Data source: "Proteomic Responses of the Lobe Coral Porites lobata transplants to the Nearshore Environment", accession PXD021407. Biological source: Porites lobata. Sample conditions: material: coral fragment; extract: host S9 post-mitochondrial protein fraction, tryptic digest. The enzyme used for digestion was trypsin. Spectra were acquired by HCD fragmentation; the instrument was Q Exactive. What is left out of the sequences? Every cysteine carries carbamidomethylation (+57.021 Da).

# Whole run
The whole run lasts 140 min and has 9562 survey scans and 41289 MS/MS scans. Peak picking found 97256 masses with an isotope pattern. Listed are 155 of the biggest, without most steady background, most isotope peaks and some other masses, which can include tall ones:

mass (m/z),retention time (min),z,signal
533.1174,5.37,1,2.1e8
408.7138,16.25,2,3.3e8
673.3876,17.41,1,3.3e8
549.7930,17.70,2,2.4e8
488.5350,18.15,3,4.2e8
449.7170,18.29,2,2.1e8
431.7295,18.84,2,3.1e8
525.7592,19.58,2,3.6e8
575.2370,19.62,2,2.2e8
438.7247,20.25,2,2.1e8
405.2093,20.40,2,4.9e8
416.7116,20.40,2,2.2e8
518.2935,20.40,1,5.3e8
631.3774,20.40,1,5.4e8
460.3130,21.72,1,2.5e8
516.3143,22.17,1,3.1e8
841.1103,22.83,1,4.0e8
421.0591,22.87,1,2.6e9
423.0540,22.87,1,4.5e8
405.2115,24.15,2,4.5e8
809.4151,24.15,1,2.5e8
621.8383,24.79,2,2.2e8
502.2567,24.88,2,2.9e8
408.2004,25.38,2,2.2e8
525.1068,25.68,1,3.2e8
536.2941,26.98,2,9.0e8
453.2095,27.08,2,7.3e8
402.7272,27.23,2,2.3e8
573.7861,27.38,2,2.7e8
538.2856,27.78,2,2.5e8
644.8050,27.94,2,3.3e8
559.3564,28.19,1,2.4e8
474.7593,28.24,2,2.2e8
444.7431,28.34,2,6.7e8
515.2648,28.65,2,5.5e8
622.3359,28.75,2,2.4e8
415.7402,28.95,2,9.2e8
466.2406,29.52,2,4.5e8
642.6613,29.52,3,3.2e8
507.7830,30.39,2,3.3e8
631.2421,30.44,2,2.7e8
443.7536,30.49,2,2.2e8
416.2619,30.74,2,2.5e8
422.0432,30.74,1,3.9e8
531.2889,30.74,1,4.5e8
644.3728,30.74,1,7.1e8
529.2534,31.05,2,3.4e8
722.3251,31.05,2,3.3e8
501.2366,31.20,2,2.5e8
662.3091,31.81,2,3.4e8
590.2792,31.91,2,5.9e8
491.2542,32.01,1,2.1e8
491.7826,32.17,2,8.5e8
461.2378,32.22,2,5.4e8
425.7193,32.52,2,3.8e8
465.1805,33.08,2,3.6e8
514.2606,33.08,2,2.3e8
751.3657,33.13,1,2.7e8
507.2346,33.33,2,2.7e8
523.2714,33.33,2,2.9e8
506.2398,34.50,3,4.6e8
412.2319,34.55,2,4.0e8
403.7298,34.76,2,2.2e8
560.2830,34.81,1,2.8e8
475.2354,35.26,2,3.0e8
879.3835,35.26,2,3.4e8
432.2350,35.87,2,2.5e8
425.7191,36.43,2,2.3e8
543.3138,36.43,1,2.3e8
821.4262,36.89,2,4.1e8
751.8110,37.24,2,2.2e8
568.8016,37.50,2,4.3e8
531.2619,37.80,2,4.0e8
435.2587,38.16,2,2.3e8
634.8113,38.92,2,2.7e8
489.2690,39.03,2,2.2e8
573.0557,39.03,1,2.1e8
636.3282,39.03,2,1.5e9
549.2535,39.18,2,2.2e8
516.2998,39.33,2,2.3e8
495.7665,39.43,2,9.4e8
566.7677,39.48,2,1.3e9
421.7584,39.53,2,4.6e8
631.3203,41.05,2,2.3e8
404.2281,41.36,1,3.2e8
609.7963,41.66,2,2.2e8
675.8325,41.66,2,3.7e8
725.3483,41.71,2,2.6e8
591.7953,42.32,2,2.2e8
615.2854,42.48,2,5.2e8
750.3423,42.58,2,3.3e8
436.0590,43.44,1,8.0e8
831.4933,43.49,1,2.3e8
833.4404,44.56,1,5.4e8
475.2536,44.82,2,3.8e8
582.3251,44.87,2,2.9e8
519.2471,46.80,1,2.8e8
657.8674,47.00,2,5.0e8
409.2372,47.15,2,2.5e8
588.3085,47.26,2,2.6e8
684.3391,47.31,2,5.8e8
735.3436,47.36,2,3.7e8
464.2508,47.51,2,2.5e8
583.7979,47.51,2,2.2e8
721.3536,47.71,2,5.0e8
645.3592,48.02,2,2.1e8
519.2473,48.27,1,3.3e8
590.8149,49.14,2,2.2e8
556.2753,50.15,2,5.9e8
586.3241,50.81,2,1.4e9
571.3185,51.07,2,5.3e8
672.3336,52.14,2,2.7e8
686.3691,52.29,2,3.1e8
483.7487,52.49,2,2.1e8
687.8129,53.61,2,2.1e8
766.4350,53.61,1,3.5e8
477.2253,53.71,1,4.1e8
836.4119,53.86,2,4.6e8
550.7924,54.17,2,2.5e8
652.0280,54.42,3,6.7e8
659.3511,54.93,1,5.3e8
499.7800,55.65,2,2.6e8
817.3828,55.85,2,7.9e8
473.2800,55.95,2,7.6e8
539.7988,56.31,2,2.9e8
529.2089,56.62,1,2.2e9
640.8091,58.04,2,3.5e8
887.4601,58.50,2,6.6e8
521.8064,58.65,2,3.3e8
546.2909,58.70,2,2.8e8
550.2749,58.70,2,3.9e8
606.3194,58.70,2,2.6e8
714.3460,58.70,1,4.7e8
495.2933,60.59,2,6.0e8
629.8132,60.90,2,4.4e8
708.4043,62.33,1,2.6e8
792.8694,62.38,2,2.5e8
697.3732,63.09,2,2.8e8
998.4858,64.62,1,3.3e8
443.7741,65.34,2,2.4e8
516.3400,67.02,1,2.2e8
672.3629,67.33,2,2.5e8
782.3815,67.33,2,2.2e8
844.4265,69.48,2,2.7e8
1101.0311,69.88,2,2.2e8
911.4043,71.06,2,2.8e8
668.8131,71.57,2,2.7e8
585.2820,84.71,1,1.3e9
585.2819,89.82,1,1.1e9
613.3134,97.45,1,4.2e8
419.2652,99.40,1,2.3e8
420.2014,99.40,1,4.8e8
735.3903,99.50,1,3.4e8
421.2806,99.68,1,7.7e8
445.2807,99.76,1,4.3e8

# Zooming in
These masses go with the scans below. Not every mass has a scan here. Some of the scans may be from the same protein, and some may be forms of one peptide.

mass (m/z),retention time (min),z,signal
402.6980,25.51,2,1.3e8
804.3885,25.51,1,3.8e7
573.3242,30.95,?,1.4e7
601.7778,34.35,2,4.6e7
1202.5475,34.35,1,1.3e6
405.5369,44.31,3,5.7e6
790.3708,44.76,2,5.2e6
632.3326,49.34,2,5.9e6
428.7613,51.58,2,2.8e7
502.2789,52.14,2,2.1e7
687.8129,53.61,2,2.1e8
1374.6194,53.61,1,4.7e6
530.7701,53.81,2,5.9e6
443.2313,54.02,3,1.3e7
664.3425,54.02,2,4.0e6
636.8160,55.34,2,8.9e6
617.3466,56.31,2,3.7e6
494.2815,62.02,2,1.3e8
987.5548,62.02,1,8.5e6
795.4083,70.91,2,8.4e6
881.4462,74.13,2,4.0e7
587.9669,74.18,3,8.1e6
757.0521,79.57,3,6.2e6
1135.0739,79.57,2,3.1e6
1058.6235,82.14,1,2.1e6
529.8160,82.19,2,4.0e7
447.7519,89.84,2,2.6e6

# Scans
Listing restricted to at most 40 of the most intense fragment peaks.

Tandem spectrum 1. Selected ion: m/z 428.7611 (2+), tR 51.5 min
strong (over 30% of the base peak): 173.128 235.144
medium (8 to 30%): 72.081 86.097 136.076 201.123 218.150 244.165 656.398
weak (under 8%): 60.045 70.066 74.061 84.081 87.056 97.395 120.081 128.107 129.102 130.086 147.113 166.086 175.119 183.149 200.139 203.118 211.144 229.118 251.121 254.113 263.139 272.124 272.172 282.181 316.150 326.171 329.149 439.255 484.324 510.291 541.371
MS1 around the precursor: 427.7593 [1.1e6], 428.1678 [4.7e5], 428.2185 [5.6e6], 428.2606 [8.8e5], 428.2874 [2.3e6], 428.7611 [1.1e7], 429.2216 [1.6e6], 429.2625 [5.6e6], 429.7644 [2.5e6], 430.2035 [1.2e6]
Peak identities:
y1: 147.11
y2: 218.15
y5: 541.37
y6: 656.40
b2: 201.12
b3: 316.15
y1-H2O: 129.10
y1-NH3: 130.09
y2-H2O: 200.14
a1: 60.05
a2: 173.13
LP-CO internal: 183.15
LP internal: 211.14
LD internal: 229.12
PIA internal: 282.18
DLP internal: 326.17
LDLP internal: 439.26
P immonium: 70.07
K-NH3 immonium: 84.08
L/I immonium: 86.10
Peptide: SLDLPIAK 0.90
Source protein: Muconolactone isomerase domain-containing protein (PLOB_00020395, A0ABN8NJT7)

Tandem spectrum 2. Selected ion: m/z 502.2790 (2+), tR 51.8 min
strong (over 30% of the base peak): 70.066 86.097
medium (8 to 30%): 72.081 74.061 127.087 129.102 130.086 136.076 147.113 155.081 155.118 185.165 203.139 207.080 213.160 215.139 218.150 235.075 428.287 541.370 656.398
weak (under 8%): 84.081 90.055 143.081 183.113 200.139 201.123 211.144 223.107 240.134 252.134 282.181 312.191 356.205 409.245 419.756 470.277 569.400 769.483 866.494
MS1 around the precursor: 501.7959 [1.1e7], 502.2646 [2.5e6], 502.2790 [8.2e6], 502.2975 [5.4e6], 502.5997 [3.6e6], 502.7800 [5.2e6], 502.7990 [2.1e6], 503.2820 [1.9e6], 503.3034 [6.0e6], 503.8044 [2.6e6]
Against scan 1, the neutral mass is about 147.04 Da heavier. Shared peaks include scan 1's y1, y2, y5 and y6.
Peak identities:
y1: 147.11
y2: 218.15
y4: 428.29
y5: 541.37
y6: 656.40
y7: 769.48
b2: 235.08
y1-H2O: 129.10
y1-NH3: 130.09
y2-H2O: 200.14
y2-NH3: 201.12
y8-H2O^2: 419.76
a2: 207.08
precursor-CH4SO^2: 470.28
LP internal: 211.14
PIA internal: 282.18
P immonium: 70.07
K-NH3 immonium: 84.08
L/I immonium: 86.10
Peptide: M(ox)SLDLPIAK 0.99
Source protein: Muconolactone isomerase domain-containing protein (PLOB_00020395, A0ABN8NJT7)

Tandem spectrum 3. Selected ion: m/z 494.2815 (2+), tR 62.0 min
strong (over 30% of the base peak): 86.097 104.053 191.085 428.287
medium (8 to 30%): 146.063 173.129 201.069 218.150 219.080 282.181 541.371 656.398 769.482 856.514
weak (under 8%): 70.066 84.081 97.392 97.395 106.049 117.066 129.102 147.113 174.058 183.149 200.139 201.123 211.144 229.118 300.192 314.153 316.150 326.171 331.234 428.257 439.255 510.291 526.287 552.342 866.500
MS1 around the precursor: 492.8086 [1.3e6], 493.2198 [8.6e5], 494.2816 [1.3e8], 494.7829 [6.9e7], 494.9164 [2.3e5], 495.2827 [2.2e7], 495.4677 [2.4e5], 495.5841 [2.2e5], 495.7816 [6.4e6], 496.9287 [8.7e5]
Relative to scan 2, this peptide measures about 16.00 Da lighter. Recurring here: scan 2's y1, y2, y4, y5, y6 and y7. Moved by the same mass: that scan's b2 to 219.08.
Peak identities:
y1: 147.11
y2: 218.15
y3: 331.23
y4: 428.29
y5: 541.37
y6: 656.40
y7: 769.48
y8: 856.51
b2: 219.08
y1-H2O: 129.10
y2-H2O: 200.14
y2-NH3: 201.12
b2-H2O: 201.07
b3-H2O: 314.15
a2: 191.09
LP-CO internal: 183.15
LP internal: 211.14
LD internal: 229.12
PIA internal: 282.18
SLD internal: 316.15
DLP internal: 326.17
LDLP internal: 439.26
P immonium: 70.07
K-NH3 immonium: 84.08
L/I immonium: 86.10
M immonium: 104.05
Peptide: MSLDLPIAK 0.99
Source protein: Muconolactone isomerase domain-containing protein (PLOB_00020395, A0ABN8NJT7)

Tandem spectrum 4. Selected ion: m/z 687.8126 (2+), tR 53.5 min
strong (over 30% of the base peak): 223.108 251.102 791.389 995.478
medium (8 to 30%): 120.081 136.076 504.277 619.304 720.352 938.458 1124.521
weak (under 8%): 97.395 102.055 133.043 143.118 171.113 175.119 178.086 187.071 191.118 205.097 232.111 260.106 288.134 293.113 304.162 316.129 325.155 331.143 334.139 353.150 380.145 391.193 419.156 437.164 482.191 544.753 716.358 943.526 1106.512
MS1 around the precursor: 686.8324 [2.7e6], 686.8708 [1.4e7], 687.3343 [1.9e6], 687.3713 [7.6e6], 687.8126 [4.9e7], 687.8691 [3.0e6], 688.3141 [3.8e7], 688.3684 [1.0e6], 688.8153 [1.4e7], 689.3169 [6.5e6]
Peak identities:
y1: 175.12
y2: 304.16
y3: 391.19
y4: 504.28
y5: 619.30
y6: 720.35
y7: 791.39
y8: 938.46
y9: 995.48
y10: 1124.52
b2: 251.10
b3: 380.15
b4: 437.16
y10-H2O: 1106.51
b4-H2O: 419.16
a2: 223.11
EG internal: 187.07
GF internal: 205.10
YE internal: 293.11
EGF-H2O internal: 316.13
EGF internal: 334.14
E immonium: 102.06
F immonium: 120.08
Y immonium: 136.08
Peptide: SYEGFATDLSER 0.99
Source protein: Muconolactone isomerase domain-containing protein (PLOB_00020395, A0ABN8NJT7)

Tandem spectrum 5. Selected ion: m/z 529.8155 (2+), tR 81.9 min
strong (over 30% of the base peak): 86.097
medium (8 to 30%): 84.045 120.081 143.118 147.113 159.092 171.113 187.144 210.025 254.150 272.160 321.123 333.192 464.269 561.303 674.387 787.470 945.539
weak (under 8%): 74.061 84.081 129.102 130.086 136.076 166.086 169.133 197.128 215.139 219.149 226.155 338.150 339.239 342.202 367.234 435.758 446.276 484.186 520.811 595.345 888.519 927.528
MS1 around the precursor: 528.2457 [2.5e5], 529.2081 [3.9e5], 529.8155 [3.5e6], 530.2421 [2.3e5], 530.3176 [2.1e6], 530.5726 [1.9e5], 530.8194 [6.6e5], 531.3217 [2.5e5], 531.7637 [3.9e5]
Peak identities:
y1: 147.11
y2: 333.19
y3: 446.28
y4: 561.30
y5: 674.39
y6: 787.47
y7: 888.52
y8: 945.54
b2: 171.11
b3: 272.16
y1-H2O: 129.10
y1-NH3: 130.09
y7-H2O^2: 435.76
y8-H2O: 927.53
y8-H2O^2: 464.27
b3-H2O: 254.15
b4-H2O: 367.23
b6-H2O: 595.35
a2: 143.12
precursor-H2O^2: 520.81
TL-CO internal: 187.14
TL-H2O internal: 197.13
TL internal: 215.14
LLD internal: 342.20
T immonium: 74.06
K-NH3 immonium: 84.08
L/I immonium: 86.10
W immonium: 159.09
Peptide: LGTLLDLWK 0.99
Source protein: Muconolactone isomerase domain-containing protein (PLOB_00020395, A0ABN8NJT7)

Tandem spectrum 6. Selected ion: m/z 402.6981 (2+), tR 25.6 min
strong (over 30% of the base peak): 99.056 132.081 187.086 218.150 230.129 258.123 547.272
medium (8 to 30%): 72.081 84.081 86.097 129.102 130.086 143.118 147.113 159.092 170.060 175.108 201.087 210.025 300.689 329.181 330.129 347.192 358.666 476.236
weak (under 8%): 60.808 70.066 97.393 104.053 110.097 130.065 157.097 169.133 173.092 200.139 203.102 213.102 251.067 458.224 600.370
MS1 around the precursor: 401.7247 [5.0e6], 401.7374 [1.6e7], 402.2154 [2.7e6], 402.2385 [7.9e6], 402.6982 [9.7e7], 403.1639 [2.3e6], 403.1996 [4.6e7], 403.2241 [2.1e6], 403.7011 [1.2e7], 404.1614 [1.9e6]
Peak identities:
y1: 147.11
y2: 218.15
y3: 347.19
y4: 476.24
y5: 547.27
b2: 258.12
y1-H2O: 129.10
y1-NH3: 130.09
y2-H2O: 200.14
y3-H2O: 329.18
y4-H2O: 458.22
y6-NH3^2: 358.67
a2: 230.13
AE-CO internal: 173.09
AE internal: 201.09
AEE internal: 330.13
K-NH3 immonium: 84.08
W immonium: 159.09
Peptide: AWAEEAK 0.99
Source protein: Muconolactone isomerase domain-containing protein (PLOB_00020395, A0ABN8NJT7)

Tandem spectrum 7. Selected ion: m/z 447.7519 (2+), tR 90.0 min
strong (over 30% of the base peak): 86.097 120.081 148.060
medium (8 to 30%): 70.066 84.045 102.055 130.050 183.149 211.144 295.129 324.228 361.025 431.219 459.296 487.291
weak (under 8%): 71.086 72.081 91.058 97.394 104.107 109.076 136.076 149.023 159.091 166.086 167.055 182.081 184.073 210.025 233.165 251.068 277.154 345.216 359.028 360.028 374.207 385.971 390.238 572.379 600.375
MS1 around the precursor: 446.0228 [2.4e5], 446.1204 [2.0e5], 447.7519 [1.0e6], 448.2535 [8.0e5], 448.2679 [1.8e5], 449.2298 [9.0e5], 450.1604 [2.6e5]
Peak identities:
y1: 148.06
y2: 295.13
b2: 211.14
b3: 324.23
b4: 487.29
b5: 600.38
y1-H2O: 130.05
a2: 183.15
a4: 459.30
a5: 572.38
LY internal: 277.15
LLY internal: 390.24
P immonium: 70.07
E-H2O immonium: 84.05
L/I immonium: 86.10
E immonium: 102.06
F immonium: 120.08
Y immonium: 136.08
Peptide: PLLYLFE 0.95
Source protein: Muconolactone isomerase domain-containing protein (PLOB_00020395, A0ABN8NJT7)

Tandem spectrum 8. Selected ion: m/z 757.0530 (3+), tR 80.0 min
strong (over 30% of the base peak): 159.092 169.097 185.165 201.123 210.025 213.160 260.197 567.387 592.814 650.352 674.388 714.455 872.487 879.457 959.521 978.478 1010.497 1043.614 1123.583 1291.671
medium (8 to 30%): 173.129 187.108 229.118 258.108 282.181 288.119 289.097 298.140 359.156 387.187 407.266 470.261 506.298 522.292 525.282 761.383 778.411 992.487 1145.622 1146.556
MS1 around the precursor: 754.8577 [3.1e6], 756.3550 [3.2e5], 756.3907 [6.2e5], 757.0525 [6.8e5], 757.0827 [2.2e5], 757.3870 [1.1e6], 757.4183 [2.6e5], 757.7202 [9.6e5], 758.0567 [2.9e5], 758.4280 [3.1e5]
Peak identities:
y2: 260.20
y3: 407.27
y4: 522.29
y5: 650.35
y6: 778.41
y7: 879.46
y8: 1010.50
y9: 1123.58
y11: 1291.67
b2: 213.16
b9: 978.48
y6-NH3: 761.38
y8-H2O: 992.49
b5-H2O: 470.26
a2: 185.17
PA internal: 169.10
VT-CO internal: 173.13
SV internal: 187.11
VT internal: 201.12
VE internal: 229.12
PAL internal: 282.18
Peptide: IVTSSVEFDPALMTQQDFLK 0.99
Source protein: Muconolactone isomerase domain-containing protein (PLOB_00020395, A0ABN8NJT7)

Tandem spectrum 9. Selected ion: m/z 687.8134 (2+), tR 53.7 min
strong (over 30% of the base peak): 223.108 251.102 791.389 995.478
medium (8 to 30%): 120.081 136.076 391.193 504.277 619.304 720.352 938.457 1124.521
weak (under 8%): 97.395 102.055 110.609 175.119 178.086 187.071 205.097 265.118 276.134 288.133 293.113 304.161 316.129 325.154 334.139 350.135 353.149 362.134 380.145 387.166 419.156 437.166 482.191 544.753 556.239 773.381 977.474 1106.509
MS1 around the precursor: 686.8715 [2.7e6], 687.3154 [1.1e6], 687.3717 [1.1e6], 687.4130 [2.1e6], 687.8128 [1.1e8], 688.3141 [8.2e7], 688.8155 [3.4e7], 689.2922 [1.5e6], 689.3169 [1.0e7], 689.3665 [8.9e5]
The same precursor as scan 4 and at about the same time. Recurring here: that scan's y3, y4, y5, y6, y7, y8, y9 and y10.
Peak identities:
y1: 175.12
y2: 304.16
y3: 391.19
y4: 504.28
y5: 619.30
y6: 720.35
y7: 791.39
y8: 938.46
y9: 995.48
y10: 1124.52
b2: 251.10
b3: 380.15
b4: 437.17
y7-H2O: 773.38
y9-H2O: 977.47
y10-H2O: 1106.51
b3-H2O: 362.13
b4-H2O: 419.16
a2: 223.11
EG internal: 187.07
GF internal: 205.10
YE-CO internal: 265.12
GFA internal: 276.13
YE internal: 293.11
EGF-H2O internal: 316.13
EGF internal: 334.14
YEG internal: 350.14
E immonium: 102.06
F immonium: 120.08
Y immonium: 136.08
Peptide: SYEGFATDLSER 0.99
Source protein: Muconolactone isomerase domain-containing protein (PLOB_00020395, A0ABN8NJT7)

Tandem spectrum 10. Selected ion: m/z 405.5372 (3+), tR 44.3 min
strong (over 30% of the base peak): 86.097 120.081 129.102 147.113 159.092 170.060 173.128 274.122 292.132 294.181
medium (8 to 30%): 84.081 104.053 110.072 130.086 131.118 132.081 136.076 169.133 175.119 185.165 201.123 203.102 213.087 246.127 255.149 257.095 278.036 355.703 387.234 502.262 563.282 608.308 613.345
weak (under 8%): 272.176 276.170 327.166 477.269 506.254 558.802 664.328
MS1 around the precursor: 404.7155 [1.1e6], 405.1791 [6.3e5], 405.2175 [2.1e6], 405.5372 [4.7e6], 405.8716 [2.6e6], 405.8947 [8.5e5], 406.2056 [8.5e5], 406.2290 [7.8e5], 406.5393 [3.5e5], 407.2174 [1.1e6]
Peak identities:
y1: 147.11
y2: 294.18
y5: 563.28
y6: 664.33
y1-H2O: 129.10
y1-NH3: 130.09
y2-H2O: 276.17
a2: 272.18
K-NH3 immonium: 84.08
L/I immonium: 86.10
H immonium: 110.07
F immonium: 120.08
W immonium: 159.09
Peptide: WLNHTGPDFK 0.99
Source protein: Muconolactone isomerase domain-containing protein (PLOB_00020395, A0ABN8NJT7)

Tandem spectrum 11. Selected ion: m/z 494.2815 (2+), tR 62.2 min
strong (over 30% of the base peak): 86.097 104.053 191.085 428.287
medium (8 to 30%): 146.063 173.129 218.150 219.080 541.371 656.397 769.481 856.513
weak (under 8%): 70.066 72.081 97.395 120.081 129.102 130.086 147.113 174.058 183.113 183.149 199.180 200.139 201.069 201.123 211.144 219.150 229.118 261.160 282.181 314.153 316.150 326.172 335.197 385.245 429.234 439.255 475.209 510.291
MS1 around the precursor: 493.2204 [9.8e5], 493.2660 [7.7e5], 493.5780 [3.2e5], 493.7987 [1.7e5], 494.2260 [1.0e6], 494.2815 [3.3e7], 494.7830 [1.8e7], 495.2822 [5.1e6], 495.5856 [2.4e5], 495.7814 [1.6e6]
The same precursor as scan 3 and at about the same time. Shared peaks include that scan's b2, y1, y2, y4, y5, y6, y7 and y8.
Peak identities:
y1: 147.11
y2: 218.15
y4: 428.29
y5: 541.37
y6: 656.40
y7: 769.48
y7^2: 385.25
y8: 856.51
b2: 219.08
y1-H2O: 129.10
y1-NH3: 130.09
y2-H2O: 200.14
y2-NH3: 201.12
b2-H2O: 201.07
b3-H2O: 314.15
a2: 191.09
LP-CO internal: 183.15
LP internal: 211.14
LD internal: 229.12
PIA internal: 282.18
SLD internal: 316.15
DLP internal: 326.17
SLDL internal: 429.23
LDLP internal: 439.26
P immonium: 70.07
L/I immonium: 86.10
M immonium: 104.05
Peptide: MSLDLPIAK 0.99
Source protein: Muconolactone isomerase domain-containing protein (PLOB_00020395, A0ABN8NJT7)

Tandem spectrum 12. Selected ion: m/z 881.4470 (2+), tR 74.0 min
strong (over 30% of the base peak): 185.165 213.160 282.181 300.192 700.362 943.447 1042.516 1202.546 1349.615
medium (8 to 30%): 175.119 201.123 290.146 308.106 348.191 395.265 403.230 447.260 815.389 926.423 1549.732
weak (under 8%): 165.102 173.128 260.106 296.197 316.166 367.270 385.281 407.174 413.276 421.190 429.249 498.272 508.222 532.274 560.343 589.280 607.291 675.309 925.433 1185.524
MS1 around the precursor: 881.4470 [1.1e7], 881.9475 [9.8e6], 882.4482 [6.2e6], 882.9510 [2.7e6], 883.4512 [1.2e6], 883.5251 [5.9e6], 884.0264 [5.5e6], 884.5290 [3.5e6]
Peak identities:
y1: 175.12
y2: 290.15
y3: 403.23
y4: 532.27
y6: 700.36
y7: 815.39
y8: 943.45
y9: 1042.52
y10: 1202.55
y11: 1349.62
y11^2: 675.31
y13: 1549.73
b2: 213.16
b3: 300.19
b4: 413.28
b5: 560.34
y8-H2O: 925.43
y8-NH3: 926.42
y10-NH3: 1185.52
b3-H2O: 282.18
b4-H2O: 395.27
a2: 185.17
a4: 385.28
IS-CO internal: 173.13
IS internal: 201.12
CV internal: 260.11
FC internal: 308.11
SLF internal: 348.19
FCV internal: 407.17
LFC internal: 421.19
SLFC internal: 508.22
Peptide: VISLFCVQDPAELDR 0.99
Source protein: Muconolactone isomerase domain-containing protein (PLOB_00020395, A0ABN8NJT7)

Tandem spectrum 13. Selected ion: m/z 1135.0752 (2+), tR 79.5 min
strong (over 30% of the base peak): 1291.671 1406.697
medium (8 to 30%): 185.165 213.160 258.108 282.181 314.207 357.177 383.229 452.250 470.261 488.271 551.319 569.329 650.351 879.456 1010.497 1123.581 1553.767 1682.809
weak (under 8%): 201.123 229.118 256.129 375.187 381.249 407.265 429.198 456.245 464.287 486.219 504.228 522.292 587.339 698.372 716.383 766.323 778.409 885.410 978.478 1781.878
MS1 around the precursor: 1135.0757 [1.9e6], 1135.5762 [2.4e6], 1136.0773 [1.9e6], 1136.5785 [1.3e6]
Same neutral mass as scan 8, in a different charge state and at about the same time. Recurring here: that scan's y3, y4, y5, y6, y7, y8, y9 and y11.
Peak identities:
y3: 407.27
y4: 522.29
y5: 650.35
y6: 778.41
y7: 879.46
y8: 1010.50
y9: 1123.58
y11: 1291.67
y12: 1406.70
y13: 1553.77
y14: 1682.81
y15: 1781.88
b2: 213.16
b3: 314.21
b5: 488.27
b6: 587.34
b7: 716.38
b9: 978.48
b4-H2O: 383.23
b5-H2O: 470.26
b6-H2O: 569.33
b7-H2O: 698.37
a2: 185.17
VT internal: 201.12
VE internal: 229.12
PAL internal: 282.18
VTSS internal: 375.19
Peptide: IVTSSVEFDPALMTQQDFLK 0.99
Source protein: Muconolactone isomerase domain-containing protein (PLOB_00020395, A0ABN8NJT7)

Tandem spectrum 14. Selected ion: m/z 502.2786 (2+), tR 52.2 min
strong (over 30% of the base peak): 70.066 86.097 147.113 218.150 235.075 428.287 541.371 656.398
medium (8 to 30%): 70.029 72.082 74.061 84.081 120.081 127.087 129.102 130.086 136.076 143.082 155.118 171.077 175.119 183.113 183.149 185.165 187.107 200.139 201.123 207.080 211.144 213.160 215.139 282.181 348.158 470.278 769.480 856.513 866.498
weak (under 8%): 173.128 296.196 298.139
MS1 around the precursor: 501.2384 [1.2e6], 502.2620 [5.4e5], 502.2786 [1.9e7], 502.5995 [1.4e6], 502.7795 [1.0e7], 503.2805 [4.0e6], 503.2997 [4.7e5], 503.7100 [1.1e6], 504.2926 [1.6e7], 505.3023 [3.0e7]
Same precursor as scan 2 and at about the same time. Shared peaks include that scan's b2, y1, y2, y4, y5, y6 and y7.
Peak identities:
y1: 147.11
y2: 218.15
y4: 428.29
y5: 541.37
y6: 656.40
y7: 769.48
y8: 856.51
b2: 235.08
b3: 348.16
y1-H2O: 129.10
y1-NH3: 130.09
y2-H2O: 200.14
y2-NH3: 201.12
b2-CH4SO: 171.08
a2: 207.08
precursor-CH4SO^2: 470.28
LP-CO internal: 183.15
LP internal: 211.14
PIA internal: 282.18
P immonium: 70.07
K-NH3 immonium: 84.08
L/I immonium: 86.10
Peptide: M(ox)SLDLPIAK 0.99
Source protein: Muconolactone isomerase domain-containing protein (PLOB_00020395, A0ABN8NJT7)

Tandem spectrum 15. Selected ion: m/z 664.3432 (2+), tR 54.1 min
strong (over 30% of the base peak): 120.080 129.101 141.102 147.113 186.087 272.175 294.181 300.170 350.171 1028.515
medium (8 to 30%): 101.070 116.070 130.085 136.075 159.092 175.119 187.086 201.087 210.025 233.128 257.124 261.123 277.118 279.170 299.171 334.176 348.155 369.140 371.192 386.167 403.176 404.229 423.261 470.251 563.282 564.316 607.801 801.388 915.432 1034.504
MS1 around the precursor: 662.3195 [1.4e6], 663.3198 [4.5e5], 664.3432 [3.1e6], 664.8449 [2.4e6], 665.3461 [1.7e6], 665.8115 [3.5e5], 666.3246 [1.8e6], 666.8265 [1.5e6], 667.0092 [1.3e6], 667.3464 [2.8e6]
Compared with scan 10, the neutral mass is about 113.08 Da heavier. Recurring here: scan 10's y1, y2 and y5.
Peak identities:
y1: 147.11
y2: 294.18
y5: 563.28
y7: 801.39
y8: 915.43
y9: 1028.52
y10^2: 607.80
b2: 300.17
b9: 1034.50
y1-H2O: 129.10
y1-NH3: 130.09
a2: 272.18
F immonium: 120.08
W immonium: 159.09
Peptide: LWLNHTGPDFK 0.99
Source protein: Muconolactone isomerase domain-containing protein (PLOB_00020395, A0ABN8NJT7)

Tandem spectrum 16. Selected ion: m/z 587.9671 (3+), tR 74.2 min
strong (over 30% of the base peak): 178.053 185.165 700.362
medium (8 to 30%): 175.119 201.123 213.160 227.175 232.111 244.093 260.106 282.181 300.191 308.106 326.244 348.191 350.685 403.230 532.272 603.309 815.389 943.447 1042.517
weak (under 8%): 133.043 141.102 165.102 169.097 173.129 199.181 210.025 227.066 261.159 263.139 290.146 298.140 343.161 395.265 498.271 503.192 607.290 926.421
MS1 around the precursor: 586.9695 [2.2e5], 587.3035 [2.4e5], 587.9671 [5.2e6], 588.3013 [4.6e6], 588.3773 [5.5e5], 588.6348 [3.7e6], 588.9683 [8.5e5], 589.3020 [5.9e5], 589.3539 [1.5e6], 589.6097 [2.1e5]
The same neutral mass as scan 12, at another charge and at about the same time. Shared peaks include scan 12's y1, y2, y3, y4, y6, y7, y8 and y9.
Peak identities:
y1: 175.12
y2: 290.15
y3: 403.23
y4: 532.27
y5: 603.31
y6: 700.36
y6^2: 350.69
y7: 815.39
y8: 943.45
y9: 1042.52
b2: 213.16
b3: 300.19
y8-NH3: 926.42
b3-H2O: 282.18
b4-H2O: 395.27
a2: 185.17
PA-CO internal: 141.10
PA internal: 169.10
IS-CO internal: 173.13
IS internal: 201.12
CV-CO internal: 232.11
QD internal: 244.09
CV internal: 260.11
LF internal: 261.16
PAE internal: 298.14
FC internal: 308.11
VQD internal: 343.16
SLF internal: 348.19
CVQD internal: 503.19
C(cam) immonium: 133.04
Peptide: VISLFCVQDPAELDR 0.99
Source protein: Muconolactone isomerase domain-containing protein (PLOB_00020395, A0ABN8NJT7)

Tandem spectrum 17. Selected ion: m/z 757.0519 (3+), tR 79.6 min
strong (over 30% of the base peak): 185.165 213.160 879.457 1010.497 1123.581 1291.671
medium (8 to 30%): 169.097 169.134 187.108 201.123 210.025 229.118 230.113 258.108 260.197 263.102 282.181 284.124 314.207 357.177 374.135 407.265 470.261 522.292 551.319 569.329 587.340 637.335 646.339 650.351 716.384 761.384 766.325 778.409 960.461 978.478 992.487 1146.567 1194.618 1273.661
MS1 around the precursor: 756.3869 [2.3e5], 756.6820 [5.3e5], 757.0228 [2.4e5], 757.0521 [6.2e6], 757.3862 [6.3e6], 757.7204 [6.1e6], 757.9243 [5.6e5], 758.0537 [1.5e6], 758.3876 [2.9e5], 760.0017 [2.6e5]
The same neutral mass as scan 13, in a different charge state and at about the same time. Shared peaks include that scan's y3, y4, y5, y6, y7, y8, y9 and y11.
Peak identities:
y2: 260.20
y3: 407.27
y4: 522.29
y5: 650.35
y6: 778.41
y7: 879.46
y8: 1010.50
y9: 1123.58
y10: 1194.62
y11: 1291.67
y11^2: 646.34
b2: 213.16
b3: 314.21
b6: 587.34
b7: 716.38
b9: 978.48
b11: 1146.57
y6-NH3: 761.38
y8-H2O: 992.49
y11-H2O: 1273.66
y11-H2O^2: 637.34
b5-H2O: 470.26
b6-H2O: 569.33
b9-H2O: 960.46
a2: 185.17
PA internal: 169.10
SV internal: 187.11
VT internal: 201.12
VE internal: 229.12
TQ internal: 230.11
FD internal: 263.10
PAL internal: 282.18
DPA internal: 284.12
Peptide: IVTSSVEFDPALMTQQDFLK 0.99
Source protein: Muconolactone isomerase domain-containing protein (PLOB_00020395, A0ABN8NJT7)

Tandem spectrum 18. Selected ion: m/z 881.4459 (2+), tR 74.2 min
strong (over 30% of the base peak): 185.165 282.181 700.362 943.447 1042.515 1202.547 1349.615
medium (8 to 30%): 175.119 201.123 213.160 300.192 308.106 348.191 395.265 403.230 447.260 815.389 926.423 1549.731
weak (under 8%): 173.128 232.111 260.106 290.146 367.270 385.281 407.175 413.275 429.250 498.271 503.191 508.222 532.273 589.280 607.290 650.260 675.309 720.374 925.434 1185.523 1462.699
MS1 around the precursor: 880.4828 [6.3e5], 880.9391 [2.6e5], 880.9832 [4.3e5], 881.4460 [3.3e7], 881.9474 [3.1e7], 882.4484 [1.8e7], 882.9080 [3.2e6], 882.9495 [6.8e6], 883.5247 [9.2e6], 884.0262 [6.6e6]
The same precursor as scan 12 and at about the same time. Shared peaks include scan 12's y6, y7, y8, y9, y10, y11, y11^2 and y13.
Peak identities:
y1: 175.12
y2: 290.15
y3: 403.23
y4: 532.27
y6: 700.36
y7: 815.39
y8: 943.45
y9: 1042.52
y10: 1202.55
y11: 1349.62
y11^2: 675.31
y12: 1462.70
y13: 1549.73
b2: 213.16
b3: 300.19
b4: 413.28
b6: 720.37
y8-H2O: 925.43
y8-NH3: 926.42
y10-NH3: 1185.52
b3-H2O: 282.18
b4-H2O: 395.27
a2: 185.17
a4: 385.28
IS-CO internal: 173.13
IS internal: 201.12
CV-CO internal: 232.11
CV internal: 260.11
FC internal: 308.11
SLF internal: 348.19
FCV internal: 407.18
CVQD internal: 503.19
SLFC internal: 508.22
Peptide: VISLFCVQDPAELDR 0.99
Source protein: Muconolactone isomerase domain-containing protein (PLOB_00020395, A0ABN8NJT7)

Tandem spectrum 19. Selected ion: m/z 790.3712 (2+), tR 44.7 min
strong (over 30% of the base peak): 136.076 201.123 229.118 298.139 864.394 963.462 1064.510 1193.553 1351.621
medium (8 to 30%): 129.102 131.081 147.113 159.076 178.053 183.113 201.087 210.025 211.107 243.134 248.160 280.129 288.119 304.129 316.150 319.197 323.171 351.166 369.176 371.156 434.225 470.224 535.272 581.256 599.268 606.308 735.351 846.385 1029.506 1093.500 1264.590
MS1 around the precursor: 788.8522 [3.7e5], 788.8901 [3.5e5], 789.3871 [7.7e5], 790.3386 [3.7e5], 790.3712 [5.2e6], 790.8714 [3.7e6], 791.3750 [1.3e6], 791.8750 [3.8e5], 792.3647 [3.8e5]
Peak identities:
y1: 147.11
y2: 248.16
y3: 319.20
y4: 434.23
y5: 535.27
y6: 606.31
y7: 735.35
y8: 864.39
y9: 963.46
y10: 1064.51
y11: 1193.55
y12: 1264.59
y13: 1351.62
b2: 229.12
b3: 316.15
y1-H2O: 129.10
y8-H2O: 846.39
b2-H2O: 211.11
b3-H2O: 298.14
b4-H2O: 369.18
b6-H2O: 599.27
a2: 201.12
SA-CO internal: 131.08
SA internal: 159.08
AE internal: 201.09
SAE internal: 288.12
Peptide: EVSAETVEEATDATK 0.99
Source protein: C2H2-type domain-containing protein (PLOB_00013670, A0ABN8NHB0)

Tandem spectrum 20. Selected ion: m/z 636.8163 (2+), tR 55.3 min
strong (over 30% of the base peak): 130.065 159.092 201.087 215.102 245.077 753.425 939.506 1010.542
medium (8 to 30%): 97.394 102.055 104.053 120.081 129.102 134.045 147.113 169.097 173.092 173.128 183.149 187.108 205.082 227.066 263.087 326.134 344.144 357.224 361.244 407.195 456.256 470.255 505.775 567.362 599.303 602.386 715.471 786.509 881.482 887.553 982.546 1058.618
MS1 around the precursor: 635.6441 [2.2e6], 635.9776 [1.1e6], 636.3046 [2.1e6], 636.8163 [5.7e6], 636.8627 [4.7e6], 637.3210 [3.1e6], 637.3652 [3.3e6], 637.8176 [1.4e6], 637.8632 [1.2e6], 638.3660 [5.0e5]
Peak identities:
y1: 134.05
y2: 263.09
b3: 357.22
b5: 567.36
b7: 753.43
b8: 939.51
b8^2: 470.26
b9: 1010.54
b9^2: 505.78
y2-H2O: 245.08
a2: 173.13
a9: 982.55
AE-CO internal: 173.09
AE internal: 201.09
E immonium: 102.06
W immonium: 159.09
Peptide: SIRPIGEWAED 0.99
Source protein: Muconolactone isomerase domain-containing protein (PLOB_00020395, A0ABN8NJT7)

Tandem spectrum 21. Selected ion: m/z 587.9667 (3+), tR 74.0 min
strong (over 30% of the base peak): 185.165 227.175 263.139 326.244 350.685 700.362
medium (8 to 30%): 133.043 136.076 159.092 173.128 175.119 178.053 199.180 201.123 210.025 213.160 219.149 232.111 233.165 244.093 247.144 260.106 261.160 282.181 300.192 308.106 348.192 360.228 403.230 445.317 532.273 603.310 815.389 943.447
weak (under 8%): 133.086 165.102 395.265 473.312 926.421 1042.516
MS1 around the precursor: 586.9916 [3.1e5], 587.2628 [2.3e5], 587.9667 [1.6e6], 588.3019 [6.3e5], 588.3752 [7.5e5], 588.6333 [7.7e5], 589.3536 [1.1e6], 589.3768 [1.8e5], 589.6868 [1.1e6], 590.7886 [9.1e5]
Same neutral mass as scan 18, at another charge and at about the same time. The peaks in common include scan 18's b3, y1, y3, y4, y6, y7, y8 and y9.
Peak identities:
y1: 175.12
y3: 403.23
y4: 532.27
y5: 603.31
y6: 700.36
y6^2: 350.69
y7: 815.39
y8: 943.45
y9: 1042.52
b2: 213.16
b3: 300.19
y8-NH3: 926.42
b3-H2O: 282.18
b4-H2O: 395.27
a2: 185.17
IS-CO internal: 173.13
IS internal: 201.12
CV-CO internal: 232.11
LF-CO internal: 233.17
QD internal: 244.09
CV internal: 260.11
LF internal: 261.16
FC internal: 308.11
SLF internal: 348.19
C(cam) immonium: 133.04
Peptide: VISLFCVQDPAELDR 0.99
Source protein: Muconolactone isomerase domain-containing protein (PLOB_00020395, A0ABN8NJT7)

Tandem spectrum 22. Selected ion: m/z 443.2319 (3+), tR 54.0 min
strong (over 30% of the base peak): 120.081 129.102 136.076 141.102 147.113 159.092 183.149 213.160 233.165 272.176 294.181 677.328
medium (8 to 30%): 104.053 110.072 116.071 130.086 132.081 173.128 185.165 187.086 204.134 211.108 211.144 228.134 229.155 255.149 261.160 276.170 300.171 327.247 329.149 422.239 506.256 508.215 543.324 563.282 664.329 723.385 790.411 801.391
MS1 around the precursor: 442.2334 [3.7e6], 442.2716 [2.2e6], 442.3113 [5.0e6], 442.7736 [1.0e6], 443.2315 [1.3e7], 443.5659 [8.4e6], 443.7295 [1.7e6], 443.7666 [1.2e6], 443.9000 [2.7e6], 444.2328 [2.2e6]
The same neutral mass as scan 15, in a different charge state and at about the same time. Shared peaks include that scan's b2, y1, y2, y5 and y7.
Peak identities:
y1: 147.11
y2: 294.18
y4: 506.26
y5: 563.28
y6: 664.33
y7: 801.39
b2: 300.17
y1-H2O: 129.10
y1-NH3: 130.09
y2-H2O: 276.17
a2: 272.18
H immonium: 110.07
F immonium: 120.08
W immonium: 159.09
Peptide: LWLNHTGPDFK 0.99
Source protein: Muconolactone isomerase domain-containing protein (PLOB_00020395, A0ABN8NJT7)

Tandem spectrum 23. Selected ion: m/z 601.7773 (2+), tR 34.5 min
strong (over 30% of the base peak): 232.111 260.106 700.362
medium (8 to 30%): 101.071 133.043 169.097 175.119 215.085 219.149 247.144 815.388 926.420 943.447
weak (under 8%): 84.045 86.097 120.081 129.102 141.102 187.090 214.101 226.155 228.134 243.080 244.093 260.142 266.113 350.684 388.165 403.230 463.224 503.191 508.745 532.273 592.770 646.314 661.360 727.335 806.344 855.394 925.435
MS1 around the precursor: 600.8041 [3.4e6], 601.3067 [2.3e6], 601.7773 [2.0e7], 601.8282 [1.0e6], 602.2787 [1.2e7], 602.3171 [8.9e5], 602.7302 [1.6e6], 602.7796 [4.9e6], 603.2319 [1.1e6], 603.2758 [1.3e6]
Relative to scan 18, this peptide measures about 559.34 Da lighter. Recurring here: that scan's y1, y3, y4, y6, y7 and y8.
Peak identities:
y1: 175.12
y3: 403.23
y4: 532.27
y6: 700.36
y6^2: 350.68
y7: 815.39
y8: 943.45
b2: 260.11
b3: 388.17
b4: 503.19
y8-H2O: 925.44
y8-NH3: 926.42
y8-H2O^2: 463.22
a1: 133.04
a2: 232.11
precursor-H2O^2: 592.77
PA-CO internal: 141.10
PA internal: 169.10
VQ internal: 228.13
QD internal: 244.09
E-H2O immonium: 84.05
L/I immonium: 86.10
Q immonium: 101.07
Peptide: CVQDPAELDR 0.99
Source protein: Muconolactone isomerase domain-containing protein (PLOB_00020395, A0ABN8NJT7)

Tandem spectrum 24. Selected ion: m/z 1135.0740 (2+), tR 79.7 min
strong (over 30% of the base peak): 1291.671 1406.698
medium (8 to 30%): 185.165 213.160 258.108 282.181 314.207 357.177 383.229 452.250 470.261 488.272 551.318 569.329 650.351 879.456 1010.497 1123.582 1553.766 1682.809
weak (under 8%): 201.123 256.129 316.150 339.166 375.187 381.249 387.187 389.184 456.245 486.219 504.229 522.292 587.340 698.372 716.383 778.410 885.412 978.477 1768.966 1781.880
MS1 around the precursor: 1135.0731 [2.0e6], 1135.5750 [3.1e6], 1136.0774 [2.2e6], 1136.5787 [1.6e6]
The same neutral mass as scan 17, at another charge and at about the same time. The peaks in common include scan 17's b9, y4, y5, y6, y7, y8, y9 and y11.
Peak identities:
y4: 522.29
y5: 650.35
y6: 778.41
y7: 879.46
y8: 1010.50
y9: 1123.58
y11: 1291.67
y12: 1406.70
y13: 1553.77
y14: 1682.81
y15: 1781.88
b2: 213.16
b3: 314.21
b5: 488.27
b6: 587.34
b7: 716.38
b9: 978.48
b4-H2O: 383.23
b5-H2O: 470.26
b6-H2O: 569.33
b7-H2O: 698.37
a2: 185.17
VT internal: 201.12
PAL internal: 282.18
SVE internal: 316.15
VTSS internal: 375.19
Peptide: IVTSSVEFDPALMTQQDFLK 0.99
Source protein: Muconolactone isomerase domain-containing protein (PLOB_00020395, A0ABN8NJT7)

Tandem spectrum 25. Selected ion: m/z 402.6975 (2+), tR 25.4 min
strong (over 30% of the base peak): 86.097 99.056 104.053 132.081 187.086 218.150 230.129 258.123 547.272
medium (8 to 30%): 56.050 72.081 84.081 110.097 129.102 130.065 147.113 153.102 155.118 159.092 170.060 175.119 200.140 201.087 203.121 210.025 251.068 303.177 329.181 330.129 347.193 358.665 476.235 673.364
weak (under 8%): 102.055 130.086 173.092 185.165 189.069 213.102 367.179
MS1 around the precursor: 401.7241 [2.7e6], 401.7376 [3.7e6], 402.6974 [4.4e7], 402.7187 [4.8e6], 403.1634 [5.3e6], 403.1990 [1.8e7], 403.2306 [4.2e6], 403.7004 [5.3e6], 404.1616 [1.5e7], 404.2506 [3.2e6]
Same precursor as scan 6 and at about the same time. The peaks in common include that scan's b2, y1, y2, y3, y4 and y5.
Peak identities:
y1: 147.11
y2: 218.15
y3: 347.19
y4: 476.24
y5: 547.27
y6^2: 367.18
b2: 258.12
y1-H2O: 129.10
y1-NH3: 130.09
y2-H2O: 200.14
y3-H2O: 329.18
y6-NH3^2: 358.67
a2: 230.13
AEE internal: 330.13
K-NH3 immonium: 84.08
E immonium: 102.06
W immonium: 159.09
Peptide: AWAEEAK 0.99
Source protein: Muconolactone isomerase domain-containing protein (PLOB_00020395, A0ABN8NJT7)

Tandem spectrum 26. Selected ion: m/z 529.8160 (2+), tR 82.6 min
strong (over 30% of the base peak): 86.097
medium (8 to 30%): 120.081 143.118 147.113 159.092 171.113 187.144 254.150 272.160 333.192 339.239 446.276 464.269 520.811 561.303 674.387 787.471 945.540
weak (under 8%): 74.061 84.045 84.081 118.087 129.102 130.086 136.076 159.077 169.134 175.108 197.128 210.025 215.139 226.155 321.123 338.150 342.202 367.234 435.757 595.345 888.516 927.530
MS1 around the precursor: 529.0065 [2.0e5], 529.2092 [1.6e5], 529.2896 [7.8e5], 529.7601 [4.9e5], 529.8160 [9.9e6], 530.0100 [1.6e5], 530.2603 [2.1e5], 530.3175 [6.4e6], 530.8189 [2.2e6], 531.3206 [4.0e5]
Same precursor as scan 5. Recurring here: that scan's y1, y2, y3, y4, y5, y6, y7 and y8.
Peak identities:
y1: 147.11
y2: 333.19
y3: 446.28
y4: 561.30
y5: 674.39
y6: 787.47
y7: 888.52
y8: 945.54
b2: 171.11
b3: 272.16
y1-H2O: 129.10
y1-NH3: 130.09
y7-H2O^2: 435.76
y8-H2O: 927.53
y8-H2O^2: 464.27
b3-H2O: 254.15
b4-H2O: 367.23
b6-H2O: 595.35
a2: 143.12
precursor-H2O^2: 520.81
GT internal: 159.08
TL-CO internal: 187.14
TL-H2O internal: 197.13
TL internal: 215.14
LLD internal: 342.20
T immonium: 74.06
K-NH3 immonium: 84.08
L/I immonium: 86.10
W immonium: 159.09
Peptide: LGTLLDLWK 0.99
Source protein: Muconolactone isomerase domain-containing protein (PLOB_00020395, A0ABN8NJT7)

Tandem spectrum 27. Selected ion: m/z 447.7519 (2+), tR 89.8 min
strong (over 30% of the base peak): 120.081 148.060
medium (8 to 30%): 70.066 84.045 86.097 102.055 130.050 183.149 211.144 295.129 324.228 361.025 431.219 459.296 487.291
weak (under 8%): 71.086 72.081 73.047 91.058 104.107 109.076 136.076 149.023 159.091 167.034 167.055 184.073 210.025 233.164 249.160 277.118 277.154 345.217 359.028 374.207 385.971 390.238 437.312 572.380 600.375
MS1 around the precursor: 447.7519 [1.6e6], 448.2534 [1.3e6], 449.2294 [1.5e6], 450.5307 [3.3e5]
The same precursor as scan 7 and at about the same time. The peaks in common include that scan's b2, b3, b4, b5, y1 and y2.
Peak identities:
y1: 148.06
y2: 295.13
b2: 211.14
b3: 324.23
b4: 487.29
b5: 600.38
y1-H2O: 130.05
y2-H2O: 277.12
a2: 183.15
a4: 459.30
a5: 572.38
LY-CO internal: 249.16
LY internal: 277.15
LLY internal: 390.24
P immonium: 70.07
E-H2O immonium: 84.05
L/I immonium: 86.10
E immonium: 102.06
F immonium: 120.08
Y immonium: 136.08
Peptide: PLLYLFE 0.95
Source protein: Muconolactone isomerase domain-containing protein (PLOB_00020395, A0ABN8NJT7)

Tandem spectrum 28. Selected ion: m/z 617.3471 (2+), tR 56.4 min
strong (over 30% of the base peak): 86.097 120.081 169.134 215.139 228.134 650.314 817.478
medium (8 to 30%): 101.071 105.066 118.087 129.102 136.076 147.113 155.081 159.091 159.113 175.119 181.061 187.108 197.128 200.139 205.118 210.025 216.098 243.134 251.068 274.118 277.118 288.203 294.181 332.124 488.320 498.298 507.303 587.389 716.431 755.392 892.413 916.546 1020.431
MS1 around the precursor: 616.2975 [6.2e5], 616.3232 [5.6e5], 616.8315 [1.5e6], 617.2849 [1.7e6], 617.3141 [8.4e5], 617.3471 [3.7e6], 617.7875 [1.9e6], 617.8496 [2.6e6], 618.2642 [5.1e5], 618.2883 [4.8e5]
Peak identities:
y1: 175.12
y2: 288.20
y4: 488.32
y5: 587.39
y6: 716.43
y7: 817.48
y8: 916.55
y9^2: 507.30
y9-H2O^2: 498.30
L/I immonium: 86.10
Y immonium: 136.08
Peptide: YGPVTEVSIIR 0.99
Source protein: RRM domain-containing protein (PLOB_00031584, A0ABN8P126)

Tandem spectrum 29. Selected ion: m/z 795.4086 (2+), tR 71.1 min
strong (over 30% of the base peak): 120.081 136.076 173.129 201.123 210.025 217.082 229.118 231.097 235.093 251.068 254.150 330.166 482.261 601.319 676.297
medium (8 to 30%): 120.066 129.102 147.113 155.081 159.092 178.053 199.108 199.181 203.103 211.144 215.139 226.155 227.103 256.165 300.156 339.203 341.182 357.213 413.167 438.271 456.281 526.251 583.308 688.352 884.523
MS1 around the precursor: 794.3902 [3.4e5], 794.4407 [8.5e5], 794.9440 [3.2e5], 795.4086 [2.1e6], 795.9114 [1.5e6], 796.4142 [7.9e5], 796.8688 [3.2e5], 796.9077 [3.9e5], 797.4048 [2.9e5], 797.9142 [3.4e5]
Peak identities:
y1: 120.07
y2: 235.09
y6: 601.32
y7: 688.35
b2: 201.12
b4: 357.21
b5: 456.28
y2-H2O: 217.08
y3-H2O: 330.17
y6-H2O: 583.31
b4-H2O: 339.20
b5-H2O: 438.27
a2: 173.13
PGV internal: 254.15
VVG internal: 256.17
SPGV internal: 341.18
PGVLD internal: 482.26
Peptide: TVVGVMSVESPGVLDT 0.90
Source protein: Muconolactone isomerase domain-containing protein (PLOB_00020395, A0ABN8NJT7)

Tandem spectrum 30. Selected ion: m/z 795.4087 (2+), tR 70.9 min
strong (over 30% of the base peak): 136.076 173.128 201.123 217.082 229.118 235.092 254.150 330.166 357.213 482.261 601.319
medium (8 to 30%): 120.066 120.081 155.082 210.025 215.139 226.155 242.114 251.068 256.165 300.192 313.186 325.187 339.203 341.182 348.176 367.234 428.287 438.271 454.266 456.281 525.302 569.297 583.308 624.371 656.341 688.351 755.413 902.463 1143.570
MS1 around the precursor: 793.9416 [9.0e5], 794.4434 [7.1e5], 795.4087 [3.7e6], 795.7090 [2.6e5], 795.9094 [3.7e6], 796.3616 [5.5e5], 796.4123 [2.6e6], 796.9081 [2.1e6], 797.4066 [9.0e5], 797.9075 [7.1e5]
Same precursor as scan 29 and at about the same time. Shared peaks include scan 29's b2, b4, b5, y1, y2, y6 and y7.
Peak identities:
y1: 120.07
y2: 235.09
y3: 348.18
y6: 601.32
y7: 688.35
b2: 201.12
b3: 300.19
b4: 357.21
b5: 456.28
b9: 902.46
b12: 1143.57
y2-H2O: 217.08
y3-H2O: 330.17
y6-H2O: 583.31
b4-H2O: 339.20
b5-H2O: 438.27
b7-H2O: 656.34
b8-H2O: 755.41
a2: 173.13
a5: 428.29
PG internal: 155.08
VE internal: 229.12
SPG internal: 242.11
PGV internal: 254.15
VVG internal: 256.17
SPGV internal: 341.18
PGVL internal: 367.23
PGVLD internal: 482.26
Peptide: TVVGVMSVESPGVLDT 0.99
Source protein: Muconolactone isomerase domain-containing protein (PLOB_00020395, A0ABN8NJT7)

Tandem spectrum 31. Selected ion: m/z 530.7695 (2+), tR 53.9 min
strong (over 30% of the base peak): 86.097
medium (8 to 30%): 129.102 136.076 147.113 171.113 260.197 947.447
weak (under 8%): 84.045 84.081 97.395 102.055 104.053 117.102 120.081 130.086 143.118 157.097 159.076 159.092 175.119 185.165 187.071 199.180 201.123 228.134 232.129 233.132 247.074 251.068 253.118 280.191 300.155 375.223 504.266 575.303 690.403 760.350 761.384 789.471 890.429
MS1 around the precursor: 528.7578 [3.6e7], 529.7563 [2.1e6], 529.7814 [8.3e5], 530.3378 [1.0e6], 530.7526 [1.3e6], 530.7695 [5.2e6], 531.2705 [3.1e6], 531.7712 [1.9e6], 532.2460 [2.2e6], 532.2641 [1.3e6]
Peak identities:
y1: 147.11
y2: 260.20
y3: 375.22
y4: 504.27
y5: 575.30
y6: 761.38
y7: 890.43
y8: 947.45
b2: 171.11
b3: 300.16
y1-H2O: 129.10
y1-NH3: 130.09
a2: 143.12
GE-CO internal: 159.08
GE internal: 187.07
E-H2O immonium: 84.05
K-NH3 immonium: 84.08
L/I immonium: 86.10
E immonium: 102.06
W immonium: 159.09
Peptide: IGEWAEDLK 0.99
Source protein: Muconolactone isomerase domain-containing protein (PLOB_00020395, A0ABN8NJT7)

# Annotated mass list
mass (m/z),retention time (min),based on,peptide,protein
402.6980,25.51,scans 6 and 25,AWAEEAK,Muconolactone isomerase domain-containing protein (A0ABN8NJT7)
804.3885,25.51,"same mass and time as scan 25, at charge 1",AWAEEAK,Muconolactone isomerase domain-containing protein (A0ABN8NJT7)
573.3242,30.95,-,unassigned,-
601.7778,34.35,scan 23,CVQDPAELDR,Muconolactone isomerase domain-containing protein (A0ABN8NJT7)
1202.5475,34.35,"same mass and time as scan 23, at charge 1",CVQDPAELDR,Muconolactone isomerase domain-containing protein (A0ABN8NJT7)
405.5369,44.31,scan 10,WLNHTGPDFK,Muconolactone isomerase domain-containing protein (A0ABN8NJT7)
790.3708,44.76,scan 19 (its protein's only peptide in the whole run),EVSAETVEEATDATK,C2H2-type domain-containing protein (A0ABN8NHB0) (rests on one peptide)
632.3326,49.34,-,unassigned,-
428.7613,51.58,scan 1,SLDLPIAK,Muconolactone isomerase domain-containing protein (A0ABN8NJT7)
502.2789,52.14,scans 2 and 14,M(ox)SLDLPIAK,Muconolactone isomerase domain-containing protein (A0ABN8NJT7)
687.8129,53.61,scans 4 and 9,SYEGFATDLSER,Muconolactone isomerase domain-containing protein (A0ABN8NJT7)
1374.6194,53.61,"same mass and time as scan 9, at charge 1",SYEGFATDLSER,Muconolactone isomerase domain-containing protein (A0ABN8NJT7)
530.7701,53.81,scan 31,IGEWAEDLK,Muconolactone isomerase domain-containing protein (A0ABN8NJT7)
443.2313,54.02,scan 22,LWLNHTGPDFK,Muconolactone isomerase domain-containing protein (A0ABN8NJT7)
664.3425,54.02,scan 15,LWLNHTGPDFK,Muconolactone isomerase domain-containing protein (A0ABN8NJT7)
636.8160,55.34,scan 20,SIRPIGEWAED,Muconolactone isomerase domain-containing protein (A0ABN8NJT7)
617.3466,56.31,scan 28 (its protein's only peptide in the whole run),YGPVTEVSIIR,RRM domain-containing protein (A0ABN8P126) (rests on one peptide)
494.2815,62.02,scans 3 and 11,MSLDLPIAK,Muconolactone isomerase domain-containing protein (A0ABN8NJT7)
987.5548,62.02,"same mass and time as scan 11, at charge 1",MSLDLPIAK,Muconolactone isomerase domain-containing protein (A0ABN8NJT7)
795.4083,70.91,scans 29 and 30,TVVGVMSVESPGVLDT,Muconolactone isomerase domain-containing protein (A0ABN8NJT7)
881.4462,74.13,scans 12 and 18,VISLFCVQDPAELDR,Muconolactone isomerase domain-containing protein (A0ABN8NJT7)
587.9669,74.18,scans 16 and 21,VISLFCVQDPAELDR,Muconolactone isomerase domain-containing protein (A0ABN8NJT7)
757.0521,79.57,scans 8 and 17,IVTSSVEFDPALMTQQDFLK,Muconolactone isomerase domain-containing protein (A0ABN8NJT7)
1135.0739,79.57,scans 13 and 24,IVTSSVEFDPALMTQQDFLK,Muconolactone isomerase domain-containing protein (A0ABN8NJT7)
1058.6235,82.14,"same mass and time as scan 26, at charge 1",LGTLLDLWK,Muconolactone isomerase domain-containing protein (A0ABN8NJT7)
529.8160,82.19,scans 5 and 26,LGTLLDLWK,Muconolactone isomerase domain-containing protein (A0ABN8NJT7)
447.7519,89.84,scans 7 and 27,PLLYLFE,Muconolactone isomerase domain-containing protein (A0ABN8NJT7)

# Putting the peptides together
- Scans 1, 2, 3, 4, 5, 6, 7, 8, 9, 10, 11, 12, 13, 14, 15, 16, 17, 18, 20, 21, 22, 23, 24, 25, 26, 27, 29, 30 and 31: 14 peptides of Muconolactone isomerase domain-containing protein (PLOB_00020395, A0ABN8NJT7). These scans cover residues 2-8, 24-34, 52-67, 91-102, 125-151, 159-167, 174-197 and 209-221 of its 225 residues.